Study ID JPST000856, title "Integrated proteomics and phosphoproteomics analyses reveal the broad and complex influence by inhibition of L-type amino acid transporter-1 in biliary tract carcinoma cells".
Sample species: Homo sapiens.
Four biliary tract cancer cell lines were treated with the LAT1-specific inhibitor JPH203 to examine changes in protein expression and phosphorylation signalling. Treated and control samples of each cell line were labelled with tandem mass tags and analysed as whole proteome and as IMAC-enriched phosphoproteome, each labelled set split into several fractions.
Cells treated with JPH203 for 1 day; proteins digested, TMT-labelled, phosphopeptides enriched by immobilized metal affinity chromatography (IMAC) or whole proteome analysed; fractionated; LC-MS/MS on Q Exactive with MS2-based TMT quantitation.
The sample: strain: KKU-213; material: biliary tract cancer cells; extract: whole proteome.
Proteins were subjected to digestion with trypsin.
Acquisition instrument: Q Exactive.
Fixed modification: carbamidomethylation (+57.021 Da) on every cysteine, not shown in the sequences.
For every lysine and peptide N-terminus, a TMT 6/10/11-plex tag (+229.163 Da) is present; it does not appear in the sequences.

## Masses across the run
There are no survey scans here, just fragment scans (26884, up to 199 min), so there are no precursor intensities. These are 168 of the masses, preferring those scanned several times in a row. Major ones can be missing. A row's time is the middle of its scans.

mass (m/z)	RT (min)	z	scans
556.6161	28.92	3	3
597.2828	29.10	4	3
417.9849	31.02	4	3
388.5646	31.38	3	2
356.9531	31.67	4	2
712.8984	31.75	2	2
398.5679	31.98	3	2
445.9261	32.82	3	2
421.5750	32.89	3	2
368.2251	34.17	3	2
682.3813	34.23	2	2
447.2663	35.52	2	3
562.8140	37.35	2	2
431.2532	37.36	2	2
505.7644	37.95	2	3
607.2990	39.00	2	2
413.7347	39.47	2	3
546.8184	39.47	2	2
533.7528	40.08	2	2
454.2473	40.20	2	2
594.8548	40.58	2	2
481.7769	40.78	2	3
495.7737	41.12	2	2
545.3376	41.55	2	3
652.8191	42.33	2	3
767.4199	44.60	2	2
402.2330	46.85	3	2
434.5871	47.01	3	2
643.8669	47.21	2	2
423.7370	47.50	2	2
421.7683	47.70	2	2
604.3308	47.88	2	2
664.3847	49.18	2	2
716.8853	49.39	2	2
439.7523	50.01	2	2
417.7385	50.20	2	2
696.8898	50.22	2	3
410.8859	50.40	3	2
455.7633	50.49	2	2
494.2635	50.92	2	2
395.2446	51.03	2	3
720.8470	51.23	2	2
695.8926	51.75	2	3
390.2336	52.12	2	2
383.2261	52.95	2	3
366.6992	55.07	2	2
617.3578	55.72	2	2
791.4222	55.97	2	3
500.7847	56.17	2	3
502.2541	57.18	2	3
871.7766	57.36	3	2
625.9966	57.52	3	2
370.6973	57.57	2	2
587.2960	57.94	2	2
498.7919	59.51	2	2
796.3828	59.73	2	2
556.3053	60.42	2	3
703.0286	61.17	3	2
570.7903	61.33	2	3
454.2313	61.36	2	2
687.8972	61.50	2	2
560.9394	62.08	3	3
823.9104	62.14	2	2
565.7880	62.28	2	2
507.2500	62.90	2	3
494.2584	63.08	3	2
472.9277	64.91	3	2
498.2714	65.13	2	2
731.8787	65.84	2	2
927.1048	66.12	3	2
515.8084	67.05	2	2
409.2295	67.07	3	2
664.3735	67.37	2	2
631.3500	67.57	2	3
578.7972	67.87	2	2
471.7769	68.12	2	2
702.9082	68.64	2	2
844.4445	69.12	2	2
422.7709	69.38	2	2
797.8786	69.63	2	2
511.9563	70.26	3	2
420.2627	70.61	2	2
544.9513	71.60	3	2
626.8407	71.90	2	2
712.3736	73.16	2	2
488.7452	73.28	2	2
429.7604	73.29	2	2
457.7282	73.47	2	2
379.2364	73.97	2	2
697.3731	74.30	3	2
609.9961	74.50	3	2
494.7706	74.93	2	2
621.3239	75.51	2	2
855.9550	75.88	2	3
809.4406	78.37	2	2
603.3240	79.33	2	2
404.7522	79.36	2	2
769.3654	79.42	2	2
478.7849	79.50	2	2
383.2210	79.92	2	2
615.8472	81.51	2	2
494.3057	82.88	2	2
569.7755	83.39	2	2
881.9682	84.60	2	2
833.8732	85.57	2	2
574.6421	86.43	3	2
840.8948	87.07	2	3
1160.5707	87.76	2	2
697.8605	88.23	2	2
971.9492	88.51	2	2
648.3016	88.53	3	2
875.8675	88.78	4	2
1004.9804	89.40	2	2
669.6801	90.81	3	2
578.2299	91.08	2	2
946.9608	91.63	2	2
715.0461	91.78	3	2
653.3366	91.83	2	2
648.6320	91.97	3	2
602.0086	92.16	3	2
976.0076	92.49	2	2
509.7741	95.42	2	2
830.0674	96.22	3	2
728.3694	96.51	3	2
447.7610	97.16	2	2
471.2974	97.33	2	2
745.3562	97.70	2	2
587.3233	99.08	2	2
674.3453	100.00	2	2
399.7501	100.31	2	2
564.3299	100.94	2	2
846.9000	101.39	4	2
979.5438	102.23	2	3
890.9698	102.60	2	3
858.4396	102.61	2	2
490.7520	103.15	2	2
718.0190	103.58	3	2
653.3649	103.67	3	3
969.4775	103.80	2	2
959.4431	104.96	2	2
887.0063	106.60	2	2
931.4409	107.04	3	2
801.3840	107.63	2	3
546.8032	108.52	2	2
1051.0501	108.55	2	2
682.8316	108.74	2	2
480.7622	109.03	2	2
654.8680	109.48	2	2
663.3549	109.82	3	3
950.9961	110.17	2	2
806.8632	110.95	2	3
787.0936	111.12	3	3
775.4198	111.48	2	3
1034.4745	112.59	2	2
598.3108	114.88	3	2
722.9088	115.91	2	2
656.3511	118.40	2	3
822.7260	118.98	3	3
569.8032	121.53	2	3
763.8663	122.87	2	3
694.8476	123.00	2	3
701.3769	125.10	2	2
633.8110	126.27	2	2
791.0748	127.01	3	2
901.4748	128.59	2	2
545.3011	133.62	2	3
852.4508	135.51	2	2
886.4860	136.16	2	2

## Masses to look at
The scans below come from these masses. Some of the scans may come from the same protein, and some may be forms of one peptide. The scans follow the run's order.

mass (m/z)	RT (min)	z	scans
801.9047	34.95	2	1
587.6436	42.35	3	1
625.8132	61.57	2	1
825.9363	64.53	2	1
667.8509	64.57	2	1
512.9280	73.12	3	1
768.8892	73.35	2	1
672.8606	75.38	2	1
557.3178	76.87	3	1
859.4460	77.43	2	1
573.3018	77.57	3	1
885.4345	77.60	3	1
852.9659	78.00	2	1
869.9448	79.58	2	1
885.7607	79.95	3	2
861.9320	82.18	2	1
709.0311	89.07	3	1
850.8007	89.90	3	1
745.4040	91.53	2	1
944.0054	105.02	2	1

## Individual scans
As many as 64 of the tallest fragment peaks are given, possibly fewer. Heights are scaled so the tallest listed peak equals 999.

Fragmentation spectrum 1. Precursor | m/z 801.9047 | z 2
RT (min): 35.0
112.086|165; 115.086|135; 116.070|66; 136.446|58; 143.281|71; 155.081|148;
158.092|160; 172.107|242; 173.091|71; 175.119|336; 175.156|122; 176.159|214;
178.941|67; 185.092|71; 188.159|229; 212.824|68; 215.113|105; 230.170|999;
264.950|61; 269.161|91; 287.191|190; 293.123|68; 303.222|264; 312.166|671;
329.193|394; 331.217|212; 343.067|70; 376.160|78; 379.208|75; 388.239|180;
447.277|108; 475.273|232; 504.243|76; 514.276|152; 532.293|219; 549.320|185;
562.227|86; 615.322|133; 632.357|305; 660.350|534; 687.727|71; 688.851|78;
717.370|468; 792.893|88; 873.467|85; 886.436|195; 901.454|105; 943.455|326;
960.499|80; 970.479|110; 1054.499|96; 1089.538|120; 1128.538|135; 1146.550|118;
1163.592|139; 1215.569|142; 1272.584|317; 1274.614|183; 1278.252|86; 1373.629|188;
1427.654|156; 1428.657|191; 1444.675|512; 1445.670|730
Peaks accounted for:
cleaved tag	230.170
y3-NH3	312.166
b5	660.350
b6	717.370
y3	329.193
y1	175.119
y10	943.455
y14	1272.584
a5	632.357
a1	303.222
b3	475.273
b4	532.293
b1	331.217
y9	886.436
b12	1274.614
b2	388.239
imm R-NH3	112.086
y1-NH3	158.092
y5	514.276
int. GP	155.081
y13	1215.569
y12	1128.538
y6	615.322
b10	1089.538
b11	1146.550
b9-H2O	970.479
a3	447.277
y2-NH3	215.113
b8	901.454
y11-NH3	1054.499
parent-H2O++	792.893
a8	873.467
int. PS	185.092
Peptide call: TGSGQGPSSTGQPGR - 0.99
Protein: Protein AHNAK2 (AHNAK2, Q8IVF2)

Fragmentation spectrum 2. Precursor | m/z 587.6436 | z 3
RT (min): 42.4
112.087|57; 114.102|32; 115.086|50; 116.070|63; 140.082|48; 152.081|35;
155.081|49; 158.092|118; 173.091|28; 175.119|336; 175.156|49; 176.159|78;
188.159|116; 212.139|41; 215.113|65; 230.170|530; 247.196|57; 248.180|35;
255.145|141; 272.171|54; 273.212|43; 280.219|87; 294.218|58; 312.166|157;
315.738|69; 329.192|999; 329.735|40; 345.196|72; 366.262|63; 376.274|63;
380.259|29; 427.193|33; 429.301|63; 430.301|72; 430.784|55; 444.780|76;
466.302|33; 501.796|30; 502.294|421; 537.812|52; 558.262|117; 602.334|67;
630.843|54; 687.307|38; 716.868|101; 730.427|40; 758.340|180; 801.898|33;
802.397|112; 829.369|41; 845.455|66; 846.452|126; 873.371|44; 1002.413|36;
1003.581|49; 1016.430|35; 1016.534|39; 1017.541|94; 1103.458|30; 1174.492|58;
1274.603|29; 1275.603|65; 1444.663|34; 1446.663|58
Peaks accounted for:
y3	329.192
cleaved tag	230.170
b5++	502.294
y1	175.119
y8	758.340
y3-NH3	312.166
y2-NH3	255.145
y1-NH3	158.092
y6	558.262
b10++	716.868
b4++	444.780
b7++	602.334
b1++	294.218
y12	1174.492
imm R-NH3	112.087
b8++	630.843
y2	272.171
b6++	537.812
b5	1003.581
int. GP	155.081
y9	873.371
b2++	329.735
y7	687.307
y10	1002.413
y4-NH3	427.193
y11	1103.458
b3++	380.259
int. AT	173.091
Peptide call: KATEDAEGGDGPR - 0.99
Protein: Arginine/serine-rich protein PNISR (PNISR, Q8TF01)

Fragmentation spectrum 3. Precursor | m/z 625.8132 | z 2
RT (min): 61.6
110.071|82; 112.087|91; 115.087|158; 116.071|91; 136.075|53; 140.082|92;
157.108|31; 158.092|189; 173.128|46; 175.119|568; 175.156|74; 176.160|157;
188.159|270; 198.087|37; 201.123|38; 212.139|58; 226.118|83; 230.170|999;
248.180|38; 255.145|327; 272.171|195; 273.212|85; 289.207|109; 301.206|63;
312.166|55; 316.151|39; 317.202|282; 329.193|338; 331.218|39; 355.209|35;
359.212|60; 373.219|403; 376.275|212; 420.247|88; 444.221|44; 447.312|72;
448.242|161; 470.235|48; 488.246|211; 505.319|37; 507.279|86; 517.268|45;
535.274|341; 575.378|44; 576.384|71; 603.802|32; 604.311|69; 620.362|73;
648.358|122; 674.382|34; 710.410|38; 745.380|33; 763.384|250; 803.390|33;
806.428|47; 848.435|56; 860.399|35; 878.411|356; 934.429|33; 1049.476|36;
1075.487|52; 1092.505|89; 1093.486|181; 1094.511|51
Peaks accounted for:
cleaved tag	230.170
y1	175.119
y3	373.219
b6	878.411
b3	535.274
y2-NH3	255.145
b1	317.202
b5	763.384
y4	488.246
y2	272.171
y1-NH3	158.092
b2	448.242
b4	648.358
a1	289.207
imm R-NH3	112.087
a2	420.247
a3	507.279
a4	620.362
y4-H2O	470.235
int. SI-CO	173.128
b3-H2O	517.268
int. SID	316.151
int. SI	201.123
b6-H2O	860.399
y3-H2O	355.209
y8	934.429
b5-H2O	745.380
y7	803.390
y1-H2O	157.108
Peptide call: SMSIDDTPR - 0.99
Protein: Dedicator of cytokinesis protein 7 (DOCK7, Q96N67)

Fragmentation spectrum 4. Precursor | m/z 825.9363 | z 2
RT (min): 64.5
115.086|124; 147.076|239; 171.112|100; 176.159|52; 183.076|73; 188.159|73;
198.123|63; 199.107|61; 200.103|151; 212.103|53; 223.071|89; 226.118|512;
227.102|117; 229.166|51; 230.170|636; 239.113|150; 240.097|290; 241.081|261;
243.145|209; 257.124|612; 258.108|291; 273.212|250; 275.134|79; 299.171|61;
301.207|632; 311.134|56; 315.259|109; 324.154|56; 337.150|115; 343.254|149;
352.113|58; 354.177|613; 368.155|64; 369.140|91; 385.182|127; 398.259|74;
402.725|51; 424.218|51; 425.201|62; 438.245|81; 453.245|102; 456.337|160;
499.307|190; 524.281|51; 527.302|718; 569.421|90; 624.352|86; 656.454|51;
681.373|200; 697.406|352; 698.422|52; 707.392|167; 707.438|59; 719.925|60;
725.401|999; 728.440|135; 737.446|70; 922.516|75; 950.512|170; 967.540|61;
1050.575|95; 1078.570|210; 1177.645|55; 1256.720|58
Peaks accounted for:
b5	725.401
b3	527.302
cleaved tag	230.170
b1	301.207
int. PQQ	354.177
y2-H2O	257.124
a5	697.406
y2-NH3	258.108
a1	273.212
y1	147.076
b8	1078.570
a3	499.307
b7	950.512
b5-H2O	707.392
y3-H2O	385.182
int. PQQV	453.245
a8	1050.575
b4	624.352
y2	275.134
a7	922.516
b2	398.259
int. PEPT	425.201
int. QVA	299.171
int. PEP	324.154
b9	1177.645
int. PQQVA	524.281
int. PTPQ	424.218
Peptide call: APEPTPQQVAQQQ - 0.99
Protein: Chromodomain-helicase-DNA-binding protein 4 (CHD4, Q14839)

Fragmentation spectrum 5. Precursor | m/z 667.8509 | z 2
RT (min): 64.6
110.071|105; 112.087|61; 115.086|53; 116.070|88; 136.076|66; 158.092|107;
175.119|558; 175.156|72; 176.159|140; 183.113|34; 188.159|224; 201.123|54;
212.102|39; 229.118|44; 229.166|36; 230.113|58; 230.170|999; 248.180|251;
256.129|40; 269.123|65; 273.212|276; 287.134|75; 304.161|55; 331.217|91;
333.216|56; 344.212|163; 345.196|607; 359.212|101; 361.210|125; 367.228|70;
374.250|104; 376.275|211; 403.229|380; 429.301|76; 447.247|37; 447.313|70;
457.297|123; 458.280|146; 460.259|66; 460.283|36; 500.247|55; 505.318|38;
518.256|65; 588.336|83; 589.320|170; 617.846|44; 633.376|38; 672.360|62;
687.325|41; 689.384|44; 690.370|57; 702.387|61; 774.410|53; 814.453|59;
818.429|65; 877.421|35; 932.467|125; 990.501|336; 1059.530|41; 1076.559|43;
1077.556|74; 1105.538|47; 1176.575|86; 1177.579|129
Peaks accounted for:
cleaved tag	230.170
b1	345.196
y1	175.119
y3	403.229
y8	990.501
b3	589.320
b2	458.280
b6	932.467
y1-NH3	158.092
y2-NH3	287.134
b5	818.429
b4-H2O	672.360
imm R-NH3	112.087
b4	690.370
y2	304.161
y4-NH3	500.247
y7	877.421
Peptide call: N[+0.9840]IMTQNVER - 0.99
Protein: Vesicle-associated membrane protein 8 (VAMP8, Q9BV40)

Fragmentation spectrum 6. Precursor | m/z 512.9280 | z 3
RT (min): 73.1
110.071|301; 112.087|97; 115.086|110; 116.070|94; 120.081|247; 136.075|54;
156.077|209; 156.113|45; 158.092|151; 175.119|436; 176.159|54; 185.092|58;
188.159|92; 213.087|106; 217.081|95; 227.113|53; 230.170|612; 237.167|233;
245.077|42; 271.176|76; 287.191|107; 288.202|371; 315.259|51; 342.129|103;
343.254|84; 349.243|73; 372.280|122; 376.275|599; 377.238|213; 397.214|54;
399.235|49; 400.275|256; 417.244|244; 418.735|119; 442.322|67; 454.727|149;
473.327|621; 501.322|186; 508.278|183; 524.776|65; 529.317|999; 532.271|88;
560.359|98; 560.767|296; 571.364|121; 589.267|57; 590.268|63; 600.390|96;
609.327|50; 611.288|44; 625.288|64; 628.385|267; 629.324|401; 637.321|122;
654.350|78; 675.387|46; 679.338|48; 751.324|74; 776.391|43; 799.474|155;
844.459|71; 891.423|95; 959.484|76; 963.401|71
Peaks accounted for:
cleaved tag	230.170
y1	175.119
y5	629.324
y2	288.202
b7++	560.767
imm F	120.081
y3	417.244
b1	377.238
b2	508.278
y1-NH3	158.092
b5++	454.727
b3	637.321
int. PDE	342.129
imm R-NH3	112.087
b5-NH3	891.423
y4	532.271
y2-NH3	271.176
a1	349.243
b8++	625.288
b4++	397.214
a3	609.327
y3-H2O	399.235
b4-NH3	776.391
Peptide call: FMERDPDELR - 0.99
Protein: Ubiquitin carboxyl-terminal hydrolase isozyme L3 (UCHL3, P15374)

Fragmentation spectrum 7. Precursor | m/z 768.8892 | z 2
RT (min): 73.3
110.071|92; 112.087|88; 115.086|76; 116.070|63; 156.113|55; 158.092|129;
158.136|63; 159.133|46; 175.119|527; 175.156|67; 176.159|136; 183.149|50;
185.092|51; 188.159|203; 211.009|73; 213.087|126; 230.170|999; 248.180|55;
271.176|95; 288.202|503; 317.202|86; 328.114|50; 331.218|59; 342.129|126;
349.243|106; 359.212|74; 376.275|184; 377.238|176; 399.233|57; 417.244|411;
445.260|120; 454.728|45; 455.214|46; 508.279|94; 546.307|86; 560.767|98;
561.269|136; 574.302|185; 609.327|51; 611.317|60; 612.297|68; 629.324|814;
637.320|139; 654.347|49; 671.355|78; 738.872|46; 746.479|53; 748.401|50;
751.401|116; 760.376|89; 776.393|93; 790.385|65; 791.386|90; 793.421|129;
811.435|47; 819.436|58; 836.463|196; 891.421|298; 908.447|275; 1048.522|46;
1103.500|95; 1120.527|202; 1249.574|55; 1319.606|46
The same neutral mass as scan 6, in a different charge state and at about the same time. Recurring here: that scan's b2, b3, b5++, b7++, y1, y2, y3 and y5.
Peaks accounted for:
cleaved tag	230.170
y5	629.324
y1	175.119
y2	288.202
y3	417.244
b5-NH3	891.421
b5	908.447
b7	1120.527
b1	377.238
b3	637.320
b7++ M+1	561.269
b4	793.421
y1-NH3	158.092
int. PDE	342.129
int. DP	213.087
a1	349.243
b7++	560.767
b7-NH3	1103.500
y2-NH3	271.176
b2	508.279
b4-NH3	776.393
parent-NH3++	760.376
imm R-NH3	112.087
y5-NH3	612.297
y5-H2O	611.317
y3-H2O	399.233
b8	1249.574
int. DP-CO	185.092
a3	609.327
int. DPD	328.114
int. PDEL	455.214
b5++	454.728
Peptide call: FMERDPDELR - 0.99
Protein: Ubiquitin carboxyl-terminal hydrolase isozyme L3 (UCHL3, P15374)

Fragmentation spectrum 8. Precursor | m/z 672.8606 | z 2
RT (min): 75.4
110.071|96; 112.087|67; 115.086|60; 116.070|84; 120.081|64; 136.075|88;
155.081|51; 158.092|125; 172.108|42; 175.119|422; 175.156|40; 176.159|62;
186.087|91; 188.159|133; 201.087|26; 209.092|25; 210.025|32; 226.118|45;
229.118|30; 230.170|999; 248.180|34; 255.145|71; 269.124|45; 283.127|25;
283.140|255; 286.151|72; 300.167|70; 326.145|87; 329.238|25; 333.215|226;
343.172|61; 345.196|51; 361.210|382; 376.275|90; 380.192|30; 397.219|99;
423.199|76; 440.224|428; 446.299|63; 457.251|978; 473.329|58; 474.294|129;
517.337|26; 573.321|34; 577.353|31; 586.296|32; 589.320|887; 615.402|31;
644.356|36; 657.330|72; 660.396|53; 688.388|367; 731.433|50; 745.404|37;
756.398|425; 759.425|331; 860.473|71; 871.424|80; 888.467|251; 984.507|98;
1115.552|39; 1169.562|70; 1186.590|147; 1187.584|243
Peaks accounted for:
cleaved tag	230.170
y4	457.251
b3	589.320
y4-NH3	440.224
y7	756.398
y1	175.119
b1	361.210
b4	688.388
b5	759.425
int. PGQ	283.140
b6	888.467
a1	333.215
b2	474.294
y1-NH3	158.092
y9	984.507
int. GQ	186.087
y8	871.424
y2-NH3	286.151
y6	657.330
a6	860.473
imm R-NH3	112.087
a2	446.299
y3-NH3	343.172
a4	660.396
int. PG	155.081
a5	731.433
y5	586.296
int. ID	229.118
int. AE	201.087
Peptide call: MIDVAEPGQR - 0.99
Protein: Pumilio homolog 1 (PUM1, Q14671)

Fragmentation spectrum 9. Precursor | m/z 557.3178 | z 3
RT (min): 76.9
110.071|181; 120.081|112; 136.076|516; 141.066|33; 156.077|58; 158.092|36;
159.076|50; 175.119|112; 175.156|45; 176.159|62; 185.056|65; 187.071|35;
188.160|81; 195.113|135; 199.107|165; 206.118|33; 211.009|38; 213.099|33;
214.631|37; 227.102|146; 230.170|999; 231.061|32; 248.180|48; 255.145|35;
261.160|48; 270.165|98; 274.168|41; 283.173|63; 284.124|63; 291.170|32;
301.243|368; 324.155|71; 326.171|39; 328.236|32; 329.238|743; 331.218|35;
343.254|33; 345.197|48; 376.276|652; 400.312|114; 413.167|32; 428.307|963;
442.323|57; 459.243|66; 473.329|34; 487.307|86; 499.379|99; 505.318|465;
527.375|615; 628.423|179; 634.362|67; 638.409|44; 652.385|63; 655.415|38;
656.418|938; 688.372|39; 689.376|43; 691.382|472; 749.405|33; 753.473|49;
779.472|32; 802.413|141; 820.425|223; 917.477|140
Peaks accounted for:
cleaved tag	230.170
b2	428.307
b4	656.418
b1	329.238
y1	376.276
b3	527.375
y4	691.382
y2	505.318
a1	301.243
y5	820.425
a4	628.423
int. EP-CO	199.107
int. EP	227.102
y5-H2O	802.413
y6	917.477
int. PP	195.113
a2	400.312
a3	499.379
y2-H2O	487.307
int. EPP	324.155
y3	634.362
y6++	459.243
int. PEG	284.124
int. EG-CO	159.076
b5	753.473
b4-H2O	638.409
int. VEP	326.171
int. EG	187.071
int. PEGE	413.167
Peptide call: VVVEPPEGEEK - 0.99
Protein: Chromodomain-helicase-DNA-binding protein 4 (CHD4, Q14839)

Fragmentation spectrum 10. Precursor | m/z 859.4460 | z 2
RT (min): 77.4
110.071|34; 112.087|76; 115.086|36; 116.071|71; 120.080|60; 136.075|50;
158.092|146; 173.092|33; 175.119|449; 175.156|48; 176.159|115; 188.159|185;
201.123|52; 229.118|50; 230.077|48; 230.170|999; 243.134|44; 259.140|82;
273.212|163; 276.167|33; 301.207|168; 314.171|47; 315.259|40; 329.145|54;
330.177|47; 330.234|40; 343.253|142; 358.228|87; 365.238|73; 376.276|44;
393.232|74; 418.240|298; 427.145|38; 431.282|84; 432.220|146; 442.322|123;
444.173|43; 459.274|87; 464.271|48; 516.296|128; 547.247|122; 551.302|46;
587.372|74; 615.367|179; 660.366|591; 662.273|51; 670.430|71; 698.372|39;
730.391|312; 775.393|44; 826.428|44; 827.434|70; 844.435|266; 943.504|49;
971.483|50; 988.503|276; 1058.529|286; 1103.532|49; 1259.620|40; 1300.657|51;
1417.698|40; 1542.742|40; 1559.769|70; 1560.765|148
Peaks accounted for:
cleaved tag	230.170
y6	660.366
y1	175.119
b6	730.391
y4	418.240
b9	1058.529
y9	988.503
b7	844.435
b5	615.367
b1	301.207
a1	273.212
y1-NH3	158.092
b4	516.296
b3	459.274
b2	358.228
a3	431.282
y2-NH3	259.140
imm R-NH3	112.087
a5	587.372
int. VDN	329.145
int. DL-CO	201.123
b11	1300.657
int. DL	229.118
y9-NH3	971.483
y10	1103.532
b8	943.504
int. DN	230.077
int. LEA	314.171
y3-NH3	330.177
b7-H2O	826.428
y7	775.393
int. LE	243.134
int. DNVD	444.173
a2	330.234
y12	1259.620
y14	1417.698
y2	276.167
int. AT	173.092
Peptide call: AGTGVDNVDLEAATR - 0.99
Protein: D-3-phosphoglycerate dehydrogenase (PHGDH, O43175)

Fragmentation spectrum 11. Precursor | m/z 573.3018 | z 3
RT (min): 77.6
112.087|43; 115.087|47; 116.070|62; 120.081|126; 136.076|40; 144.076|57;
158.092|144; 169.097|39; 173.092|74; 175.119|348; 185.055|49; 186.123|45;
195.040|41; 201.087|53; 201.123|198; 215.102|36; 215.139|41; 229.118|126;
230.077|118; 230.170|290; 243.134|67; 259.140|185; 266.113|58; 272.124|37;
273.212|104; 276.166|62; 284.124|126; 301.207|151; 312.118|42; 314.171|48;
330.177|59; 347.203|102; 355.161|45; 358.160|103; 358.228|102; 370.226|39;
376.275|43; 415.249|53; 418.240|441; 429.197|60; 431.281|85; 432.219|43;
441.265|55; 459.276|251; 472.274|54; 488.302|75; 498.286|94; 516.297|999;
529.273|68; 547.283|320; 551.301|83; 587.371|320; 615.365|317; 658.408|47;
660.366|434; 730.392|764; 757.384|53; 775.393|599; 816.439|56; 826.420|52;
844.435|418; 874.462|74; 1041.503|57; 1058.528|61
Same neutral mass as scan 10, in a different charge state and at about the same time. Shared peaks include that scan's b6, b7, b9, y1, y2, y4, y6 and y7.
Peaks accounted for:
b4	516.297
b6	730.392
y7	775.393
y4	418.240
y6	660.366
b7	844.435
y1	175.119
y5	547.283
a5	587.371
b5	615.365
cleaved tag	230.170
b3	459.276
int. DL-CO	201.123
y2-NH3	259.140
b1	301.207
y1-NH3	158.092
int. DL	229.118
int. DN	230.077
a1	273.212
int. DLE	358.160
y3	347.203
b2	358.228
b4-H2O	498.286
a3	431.281
a4	488.302
int. AT	173.092
y8	874.462
y5-H2O	529.273
int. LE	243.134
y2	276.166
b9	1058.528
int. DLEA	429.197
y3-NH3	330.177
b9-NH3	1041.503
a7	816.439
b3-H2O	441.265
int. EA	201.087
y7-H2O	757.384
b7-H2O	826.420
int. LEA	314.171
imm R-NH3	112.087
int. LE-CO	215.139
int. GVD	272.124
int. VD	215.102
Peptide call: AGTGVDNVDLEAATR - 0.99
Protein: D-3-phosphoglycerate dehydrogenase (PHGDH, O43175)

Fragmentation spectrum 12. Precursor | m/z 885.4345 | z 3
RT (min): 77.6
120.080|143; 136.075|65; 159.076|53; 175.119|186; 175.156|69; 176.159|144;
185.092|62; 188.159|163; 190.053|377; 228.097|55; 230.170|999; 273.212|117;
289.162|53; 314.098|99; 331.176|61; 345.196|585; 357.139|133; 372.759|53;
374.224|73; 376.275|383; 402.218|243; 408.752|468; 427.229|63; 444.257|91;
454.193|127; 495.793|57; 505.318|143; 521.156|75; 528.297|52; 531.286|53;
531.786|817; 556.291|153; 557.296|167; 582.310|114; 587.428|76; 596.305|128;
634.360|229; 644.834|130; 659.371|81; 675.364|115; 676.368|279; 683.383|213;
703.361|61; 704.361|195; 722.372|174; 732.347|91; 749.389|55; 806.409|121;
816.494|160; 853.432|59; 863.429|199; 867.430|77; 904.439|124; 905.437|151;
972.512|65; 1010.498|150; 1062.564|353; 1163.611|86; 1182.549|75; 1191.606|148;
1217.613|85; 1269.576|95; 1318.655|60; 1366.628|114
Peaks accounted for:
cleaved tag	230.170
b5++	531.786
b3++	408.752
y1	376.275
b5	1062.564
y3	634.360
y6	863.429
b3	816.494
y7	1010.498
b6	1191.606
imm F	120.080
y2	505.318
int. PSGD	357.139
b7++	644.834
b6++	596.305
int. PPSGD	454.193
y5	806.409
y11	1366.628
y10	1269.576
y12++	732.347
a6	1163.611
b1	587.428
y9	1182.549
y4	749.389
Peptide call: KNDMDEPPSGDFGGDEEK - 0.99
Protein: Chromodomain-helicase-DNA-binding protein 4 (CHD4, Q14839)

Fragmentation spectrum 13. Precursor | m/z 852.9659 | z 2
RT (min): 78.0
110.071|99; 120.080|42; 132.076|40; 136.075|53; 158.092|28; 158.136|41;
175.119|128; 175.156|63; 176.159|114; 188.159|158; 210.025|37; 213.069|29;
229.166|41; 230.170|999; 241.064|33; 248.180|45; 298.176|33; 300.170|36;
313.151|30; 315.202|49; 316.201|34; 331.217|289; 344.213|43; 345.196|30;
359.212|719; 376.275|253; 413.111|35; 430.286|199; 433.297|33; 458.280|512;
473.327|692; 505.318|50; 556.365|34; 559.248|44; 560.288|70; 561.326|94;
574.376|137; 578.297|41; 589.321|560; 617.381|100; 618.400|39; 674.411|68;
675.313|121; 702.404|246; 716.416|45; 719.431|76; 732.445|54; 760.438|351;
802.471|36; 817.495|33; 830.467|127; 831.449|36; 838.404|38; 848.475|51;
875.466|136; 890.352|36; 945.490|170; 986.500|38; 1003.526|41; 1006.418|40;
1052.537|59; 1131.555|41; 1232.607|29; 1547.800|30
Peaks accounted for:
cleaved tag	230.170
b1	359.212
y2	473.327
b3	589.321
b2	458.280
y5	760.438
a1	331.217
y1	376.275
b4	702.404
a2	430.286
b6	945.490
y3	574.376
y6	875.466
b5	830.467
a3	561.326
a4	674.411
b8	1131.555
y7	1003.526
y7-NH3	986.500
a5	802.471
y3-H2O	556.365
b9	1232.607
Peptide call: EVMLQN[+0.9840]GETPK - 0.99
Protein: Chromodomain-helicase-DNA-binding protein 4 (CHD4, Q14839)

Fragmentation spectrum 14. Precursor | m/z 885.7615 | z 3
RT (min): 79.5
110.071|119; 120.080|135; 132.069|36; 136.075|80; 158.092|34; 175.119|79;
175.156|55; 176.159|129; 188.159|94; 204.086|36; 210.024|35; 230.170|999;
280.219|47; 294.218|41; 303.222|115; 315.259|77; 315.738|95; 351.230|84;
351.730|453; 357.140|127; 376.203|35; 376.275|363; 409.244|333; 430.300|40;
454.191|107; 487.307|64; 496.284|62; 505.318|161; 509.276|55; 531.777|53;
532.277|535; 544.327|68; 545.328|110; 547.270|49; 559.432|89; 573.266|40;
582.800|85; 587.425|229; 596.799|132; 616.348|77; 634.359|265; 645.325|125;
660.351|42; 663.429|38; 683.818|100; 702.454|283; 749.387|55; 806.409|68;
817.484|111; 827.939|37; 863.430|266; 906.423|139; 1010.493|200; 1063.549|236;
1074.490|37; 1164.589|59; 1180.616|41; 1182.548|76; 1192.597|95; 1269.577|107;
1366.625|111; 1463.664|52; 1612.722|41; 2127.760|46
Against scan 12, the neutral mass is about 0.98 Da heavier. Shared peaks include scan 12's y3, y4, y5, y6, y7, y9, y10 and y11. Moved by the same mass, divided by the ion's charge: that scan's b3 to 817.484, b3++ to 409.244, b5 to 1063.549, b5++ to 532.277, b6 to 1192.597.
Peaks accounted for:
cleaved tag	230.170
b5++	532.277
b2++	351.730
y1	376.275
b3++	409.244
b2	702.454
y6	863.430
y3	634.359
b5	1063.549
b1	587.425
y7	1010.493
y2	505.318
imm F	120.080
b6++	596.799
int. PSGD	357.140
b7++	645.325
b3	817.484
y11	1366.625
y10	1269.577
int. PPSGD	454.191
y11++	683.818
b6	1192.597
a1	559.432
y3-H2O	616.348
y9	1182.548
y5	806.409
y2-H2O	487.307
a6	1164.589
y4	749.387
b1++	294.218
Peptide call: KN[+0.9840]DMDEPPSGDFGGDEEK - 0.99
Protein: Chromodomain-helicase-DNA-binding protein 4 (CHD4, Q14839)

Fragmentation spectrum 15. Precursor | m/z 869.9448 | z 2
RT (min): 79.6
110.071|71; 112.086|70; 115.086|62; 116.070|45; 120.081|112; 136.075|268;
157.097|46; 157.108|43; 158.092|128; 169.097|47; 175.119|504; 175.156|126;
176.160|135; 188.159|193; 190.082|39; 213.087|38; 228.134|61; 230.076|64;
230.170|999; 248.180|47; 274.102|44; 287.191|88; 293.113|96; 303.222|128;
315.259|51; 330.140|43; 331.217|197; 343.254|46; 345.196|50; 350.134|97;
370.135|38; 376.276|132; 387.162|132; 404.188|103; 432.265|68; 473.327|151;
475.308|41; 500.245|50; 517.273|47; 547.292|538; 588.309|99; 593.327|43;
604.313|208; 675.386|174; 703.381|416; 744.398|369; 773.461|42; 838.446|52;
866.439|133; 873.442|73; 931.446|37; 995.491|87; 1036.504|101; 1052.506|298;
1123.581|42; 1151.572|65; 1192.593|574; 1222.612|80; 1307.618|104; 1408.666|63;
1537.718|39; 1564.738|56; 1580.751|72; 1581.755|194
Peaks accounted for:
cleaved tag	230.170
y12	1192.593
b3	547.292
y1	175.119
b5	703.381
y8	744.398
b8	1052.506
imm Y	136.075
b4	604.313
b1	331.217
a5	675.386
b6	866.439
y4-NH3	387.162
a1	303.222
y1-NH3	158.092
y13	1307.618
y4	404.188
y10	1036.504
y6	588.309
int. YEG	350.134
int. YE	293.113
b7	995.491
b10	1222.612
y9	873.442
imm R-NH3	112.086
b2	432.265
b9	1151.572
int. GGD	230.076
y14	1408.666
int. GVA	228.134
a6	838.446
y5-NH3	500.245
y5	517.273
int. GV	157.097
int. TDG	274.102
y1-H2O	157.108
y3-NH3	330.140
a9	1123.581
Peptide call: TTDGVYEGVAIGGDR - 0.99
Protein: ATP-citrate synthase (ACLY, P53396)

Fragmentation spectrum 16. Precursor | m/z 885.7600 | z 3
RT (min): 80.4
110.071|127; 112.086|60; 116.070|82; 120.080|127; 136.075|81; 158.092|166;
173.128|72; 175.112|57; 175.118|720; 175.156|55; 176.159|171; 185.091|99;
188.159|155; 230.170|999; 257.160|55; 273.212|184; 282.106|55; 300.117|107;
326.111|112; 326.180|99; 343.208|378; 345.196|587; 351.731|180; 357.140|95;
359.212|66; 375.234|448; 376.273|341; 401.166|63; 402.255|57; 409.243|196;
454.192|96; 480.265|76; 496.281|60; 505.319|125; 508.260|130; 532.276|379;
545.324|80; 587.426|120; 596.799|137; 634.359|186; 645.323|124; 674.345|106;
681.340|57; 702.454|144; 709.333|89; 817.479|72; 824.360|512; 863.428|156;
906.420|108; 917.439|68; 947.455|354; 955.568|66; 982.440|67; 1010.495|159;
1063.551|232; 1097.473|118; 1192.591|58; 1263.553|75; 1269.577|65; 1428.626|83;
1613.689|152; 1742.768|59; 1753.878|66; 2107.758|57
Same precursor as scan 14. The peaks in common include scan 14's b6++, b7++, y1, y2, y3, y6, y7 and y10.
Peaks accounted for:
cleaved tag	230.170
b5++	532.276
y1	376.273
b5	1063.551
b3++	409.243
y3	634.359
b2++	351.731
y7	1010.495
y6	863.428
b2	702.454
b6++	596.799
imm F	120.080
y2	505.319
b7++	645.323
b1	587.426
int. PPSGD	454.192
int. PSGD	357.140
b3	817.479
y10	1269.577
b6	1192.591
Peptide call: KN[+0.9840]DMDEPPSGDFGGDEEK - 0.99
Protein: Chromodomain-helicase-DNA-binding protein 4 (CHD4, Q14839)

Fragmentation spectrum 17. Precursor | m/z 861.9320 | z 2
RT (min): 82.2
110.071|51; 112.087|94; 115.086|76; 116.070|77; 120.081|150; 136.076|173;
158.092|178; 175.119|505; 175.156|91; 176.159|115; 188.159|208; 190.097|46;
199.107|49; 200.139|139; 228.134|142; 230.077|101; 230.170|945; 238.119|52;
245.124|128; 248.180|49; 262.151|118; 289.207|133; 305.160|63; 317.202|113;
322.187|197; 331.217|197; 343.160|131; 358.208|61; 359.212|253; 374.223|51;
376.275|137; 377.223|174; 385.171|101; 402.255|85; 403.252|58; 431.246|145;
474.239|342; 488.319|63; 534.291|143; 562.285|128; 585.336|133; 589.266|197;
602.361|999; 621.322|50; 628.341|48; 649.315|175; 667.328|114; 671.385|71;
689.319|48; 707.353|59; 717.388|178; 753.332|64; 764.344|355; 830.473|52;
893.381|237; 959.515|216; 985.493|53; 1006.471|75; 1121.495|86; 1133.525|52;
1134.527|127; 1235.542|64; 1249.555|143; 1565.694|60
Peaks accounted for:
y5	602.361
cleaved tag	230.170
y1	175.119
b6	764.344
b7	893.381
y8	959.515
y6	717.388
y1-NH3	158.092
b5	649.315
b3	431.246
a4	534.291
int. NI	228.134
int. NI-CO	200.139
a1	289.207
y5-NH3	585.336
int. LN[+0.9840]N	343.160
b4	562.285
y2-NH3	245.124
y2	262.151
b1	317.202
int. N[+0.9840]N	230.077
imm R-NH3	112.087
b9	1121.495
b8	1006.471
b10	1235.542
y4	488.319
y3-NH3	358.208
a3	403.252
y7	830.473
b2	374.223
a5	621.322
Peptide call: SGGMSN[+0.9840]ELN[+0.9840]NIISR - 0.99
Protein: ATP-citrate synthase (ACLY, P53396)

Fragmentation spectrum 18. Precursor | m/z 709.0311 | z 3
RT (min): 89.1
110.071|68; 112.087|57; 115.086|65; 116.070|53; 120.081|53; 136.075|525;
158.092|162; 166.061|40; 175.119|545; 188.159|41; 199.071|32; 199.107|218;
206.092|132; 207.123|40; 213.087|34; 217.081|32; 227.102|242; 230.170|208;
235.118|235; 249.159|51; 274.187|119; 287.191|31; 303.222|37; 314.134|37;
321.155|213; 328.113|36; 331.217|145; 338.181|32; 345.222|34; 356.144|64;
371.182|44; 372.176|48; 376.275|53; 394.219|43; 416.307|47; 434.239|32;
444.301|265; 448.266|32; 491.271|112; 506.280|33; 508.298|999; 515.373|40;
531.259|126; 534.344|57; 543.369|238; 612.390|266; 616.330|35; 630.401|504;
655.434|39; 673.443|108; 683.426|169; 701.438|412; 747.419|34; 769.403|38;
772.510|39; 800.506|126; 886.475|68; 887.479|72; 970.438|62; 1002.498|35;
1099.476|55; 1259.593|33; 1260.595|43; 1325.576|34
Peaks accounted for:
y4	508.298
y1	175.119
b4	630.401
b5	701.438
b4-H2O	612.390
b2	444.301
int. PE	227.102
b3	543.369
int. PH	235.118
int. PE-CO	199.107
cleaved tag	230.170
b5-H2O	683.426
y1-NH3	158.092
b1	331.217
b6	800.506
y2	274.187
y4-NH3	491.271
a5	673.443
imm H	110.071
int. PEE	356.144
y8	970.438
imm R-NH3	112.087
y9	1099.476
a2	416.307
y3-NH3	394.219
int. PH-CO	207.123
a3	515.373
a6	772.510
a1	303.222
int. DP	213.087
y11	1325.576
int. ES-H2O	199.071
int. ES	217.081
Peptide call: TLVSAVPEESEMDPHVR - 0.99
Protein: Dedicator of cytokinesis protein 7 (DOCK7, Q96N67)

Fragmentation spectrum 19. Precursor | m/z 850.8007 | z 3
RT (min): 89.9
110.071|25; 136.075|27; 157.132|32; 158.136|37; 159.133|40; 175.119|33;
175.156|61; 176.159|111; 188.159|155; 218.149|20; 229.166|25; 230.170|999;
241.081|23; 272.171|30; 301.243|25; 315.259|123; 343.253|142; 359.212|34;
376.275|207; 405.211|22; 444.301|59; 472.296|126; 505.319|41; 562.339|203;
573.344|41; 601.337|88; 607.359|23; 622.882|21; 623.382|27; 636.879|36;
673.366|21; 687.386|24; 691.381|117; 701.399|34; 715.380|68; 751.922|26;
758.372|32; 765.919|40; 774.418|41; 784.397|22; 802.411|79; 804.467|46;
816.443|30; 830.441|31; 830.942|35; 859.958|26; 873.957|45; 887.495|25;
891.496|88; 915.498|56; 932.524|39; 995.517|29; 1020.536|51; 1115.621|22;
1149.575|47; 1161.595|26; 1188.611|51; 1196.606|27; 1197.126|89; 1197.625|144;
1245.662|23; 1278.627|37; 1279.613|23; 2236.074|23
Peaks accounted for:
cleaved tag	230.170
y1	376.275
y3	562.339
b1	343.253
b2	472.296
a1	315.259
y4	691.381
y6	891.496
b3	601.337
b5	802.411
b4	715.380
a2	444.301
b6	915.498
y7	1020.536
y8	1149.575
y5	804.467
b11++	873.957
a3	573.344
y2	505.319
a5	774.418
b9++	765.919
y9	1278.627
b7++	636.879
b10++ M+1	830.942
b8++	701.399
b10++	830.441
a6	887.495
a4	687.386
b5-H2O	784.397
y4-H2O	673.366
Peptide call: IEENSLKEEESIEGEK - 0.99
Protein: Chromodomain-helicase-DNA-binding protein 4 (CHD4, Q14839)

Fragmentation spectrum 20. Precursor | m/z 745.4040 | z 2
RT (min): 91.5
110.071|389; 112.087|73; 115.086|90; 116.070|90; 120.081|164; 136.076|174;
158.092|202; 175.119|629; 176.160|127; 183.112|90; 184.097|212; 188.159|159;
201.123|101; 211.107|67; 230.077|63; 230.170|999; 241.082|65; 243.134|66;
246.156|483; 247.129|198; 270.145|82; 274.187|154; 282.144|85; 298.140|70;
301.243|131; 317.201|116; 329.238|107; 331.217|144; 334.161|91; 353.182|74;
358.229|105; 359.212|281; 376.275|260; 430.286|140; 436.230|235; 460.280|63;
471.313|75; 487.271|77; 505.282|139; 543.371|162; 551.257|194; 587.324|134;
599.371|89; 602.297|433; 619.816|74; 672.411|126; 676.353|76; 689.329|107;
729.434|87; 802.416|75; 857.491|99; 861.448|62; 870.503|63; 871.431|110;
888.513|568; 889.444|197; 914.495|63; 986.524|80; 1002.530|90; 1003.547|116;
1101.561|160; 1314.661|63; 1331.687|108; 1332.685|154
Peaks accounted for:
cleaved tag	230.170
y1	175.119
y8	888.513
y2	246.156
b3	602.297
b1	359.212
y1-NH3	158.092
b6	889.444
a1	331.217
y9	1003.547
b6-H2O	871.431
b4	689.329
b7	1002.530
b2	487.271
b5	802.416
imm R-NH3	112.087
y8-H2O	870.503
a6	861.448
Peptide call: EQN[+0.9840]SLSLLEAR - 0.99
Protein: Arginine/serine-rich protein PNISR (PNISR, Q8TF01)

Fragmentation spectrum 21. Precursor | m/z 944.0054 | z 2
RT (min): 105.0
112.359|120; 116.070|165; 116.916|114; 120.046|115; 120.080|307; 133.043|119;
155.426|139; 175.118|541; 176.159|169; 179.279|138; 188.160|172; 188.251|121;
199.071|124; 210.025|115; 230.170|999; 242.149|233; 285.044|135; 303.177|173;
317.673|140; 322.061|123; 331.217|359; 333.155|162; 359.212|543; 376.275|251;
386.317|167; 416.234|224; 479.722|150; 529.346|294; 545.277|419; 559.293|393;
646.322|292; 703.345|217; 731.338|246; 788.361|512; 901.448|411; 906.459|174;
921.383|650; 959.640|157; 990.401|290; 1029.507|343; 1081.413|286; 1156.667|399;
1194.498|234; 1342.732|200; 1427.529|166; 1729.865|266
Peaks accounted for:
cleaved tag	230.170
b1	359.212
y1	175.118
b6	788.361
b3	545.277
b7	901.448
y11	1156.667
a1	331.217
b8	1029.507
y5	529.346
b5	731.338
int. GIA	242.149
b2	416.234
a5	703.345
y13	1342.732
Peptide call: EGEGEGLQSLEIGIAR - 0.99
Protein: Protein AHNAK2 (AHNAK2, Q8IVF2)

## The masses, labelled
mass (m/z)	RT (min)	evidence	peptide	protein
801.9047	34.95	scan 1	TGSGQGPSSTGQPGR	AHNAK2
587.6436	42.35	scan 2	KATEDAEGGDGPR	PNISR
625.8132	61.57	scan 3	SMSIDDTPR	DOCK7
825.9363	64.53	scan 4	APEPTPQQVAQQQ	CHD4
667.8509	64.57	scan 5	N[+0.9840]IMTQNVER	VAMP8
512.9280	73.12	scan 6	FMERDPDELR	UCHL3
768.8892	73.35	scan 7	FMERDPDELR	UCHL3
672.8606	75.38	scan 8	MIDVAEPGQR	PUM1
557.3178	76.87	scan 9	VVVEPPEGEEK	CHD4
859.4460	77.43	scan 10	AGTGVDNVDLEAATR	PHGDH
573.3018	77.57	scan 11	AGTGVDNVDLEAATR	PHGDH
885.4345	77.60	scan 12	KNDMDEPPSGDFGGDEEK	CHD4
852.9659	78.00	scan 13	EVMLQN[+0.9840]GETPK	CHD4
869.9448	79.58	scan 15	TTDGVYEGVAIGGDR	ACLY
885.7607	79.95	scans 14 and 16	KN[+0.9840]DMDEPPSGDFGGDEEK	CHD4
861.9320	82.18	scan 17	SGGMSN[+0.9840]ELN[+0.9840]NIISR	ACLY
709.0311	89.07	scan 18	TLVSAVPEESEMDPHVR	DOCK7
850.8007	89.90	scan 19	IEENSLKEEESIEGEK	CHD4
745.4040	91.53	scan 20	EQN[+0.9840]SLSLLEAR	PNISR
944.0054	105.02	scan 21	EGEGEGLQSLEIGIAR	AHNAK2

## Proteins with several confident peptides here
- Scans 1 and 21: 2 peptides of Protein AHNAK2 (AHNAK2, Q8IVF2). These scans cover residues 330-344 and 449-464 of its 5795 residues.
- Scans 2 and 20: 2 peptides of Arginine/serine-rich protein PNISR (PNISR, Q8TF01). These scans cover residues 269-281 and 462-472 of its 805 residues.
- Scans 3 and 18: 2 peptides of Dedicator of cytokinesis protein 7 (DOCK7, Q96N67). These scans cover residues 98-114 and 180-188 of its 2140 residues.
- Scans 4, 9, 12, 13, 14, 16 and 19: 5 peptides of Chromodomain-helicase-DNA-binding protein 4 (CHD4, Q14839). These scans cover residues 577-594, 1566-1581, 1607-1617, 1671-1681 and 1900-1912 of its 1912 residues.
- Scans 15 and 17: 2 peptides of ATP-citrate synthase (ACLY, P53396). These scans cover residues 663-691 of its 1101 residues.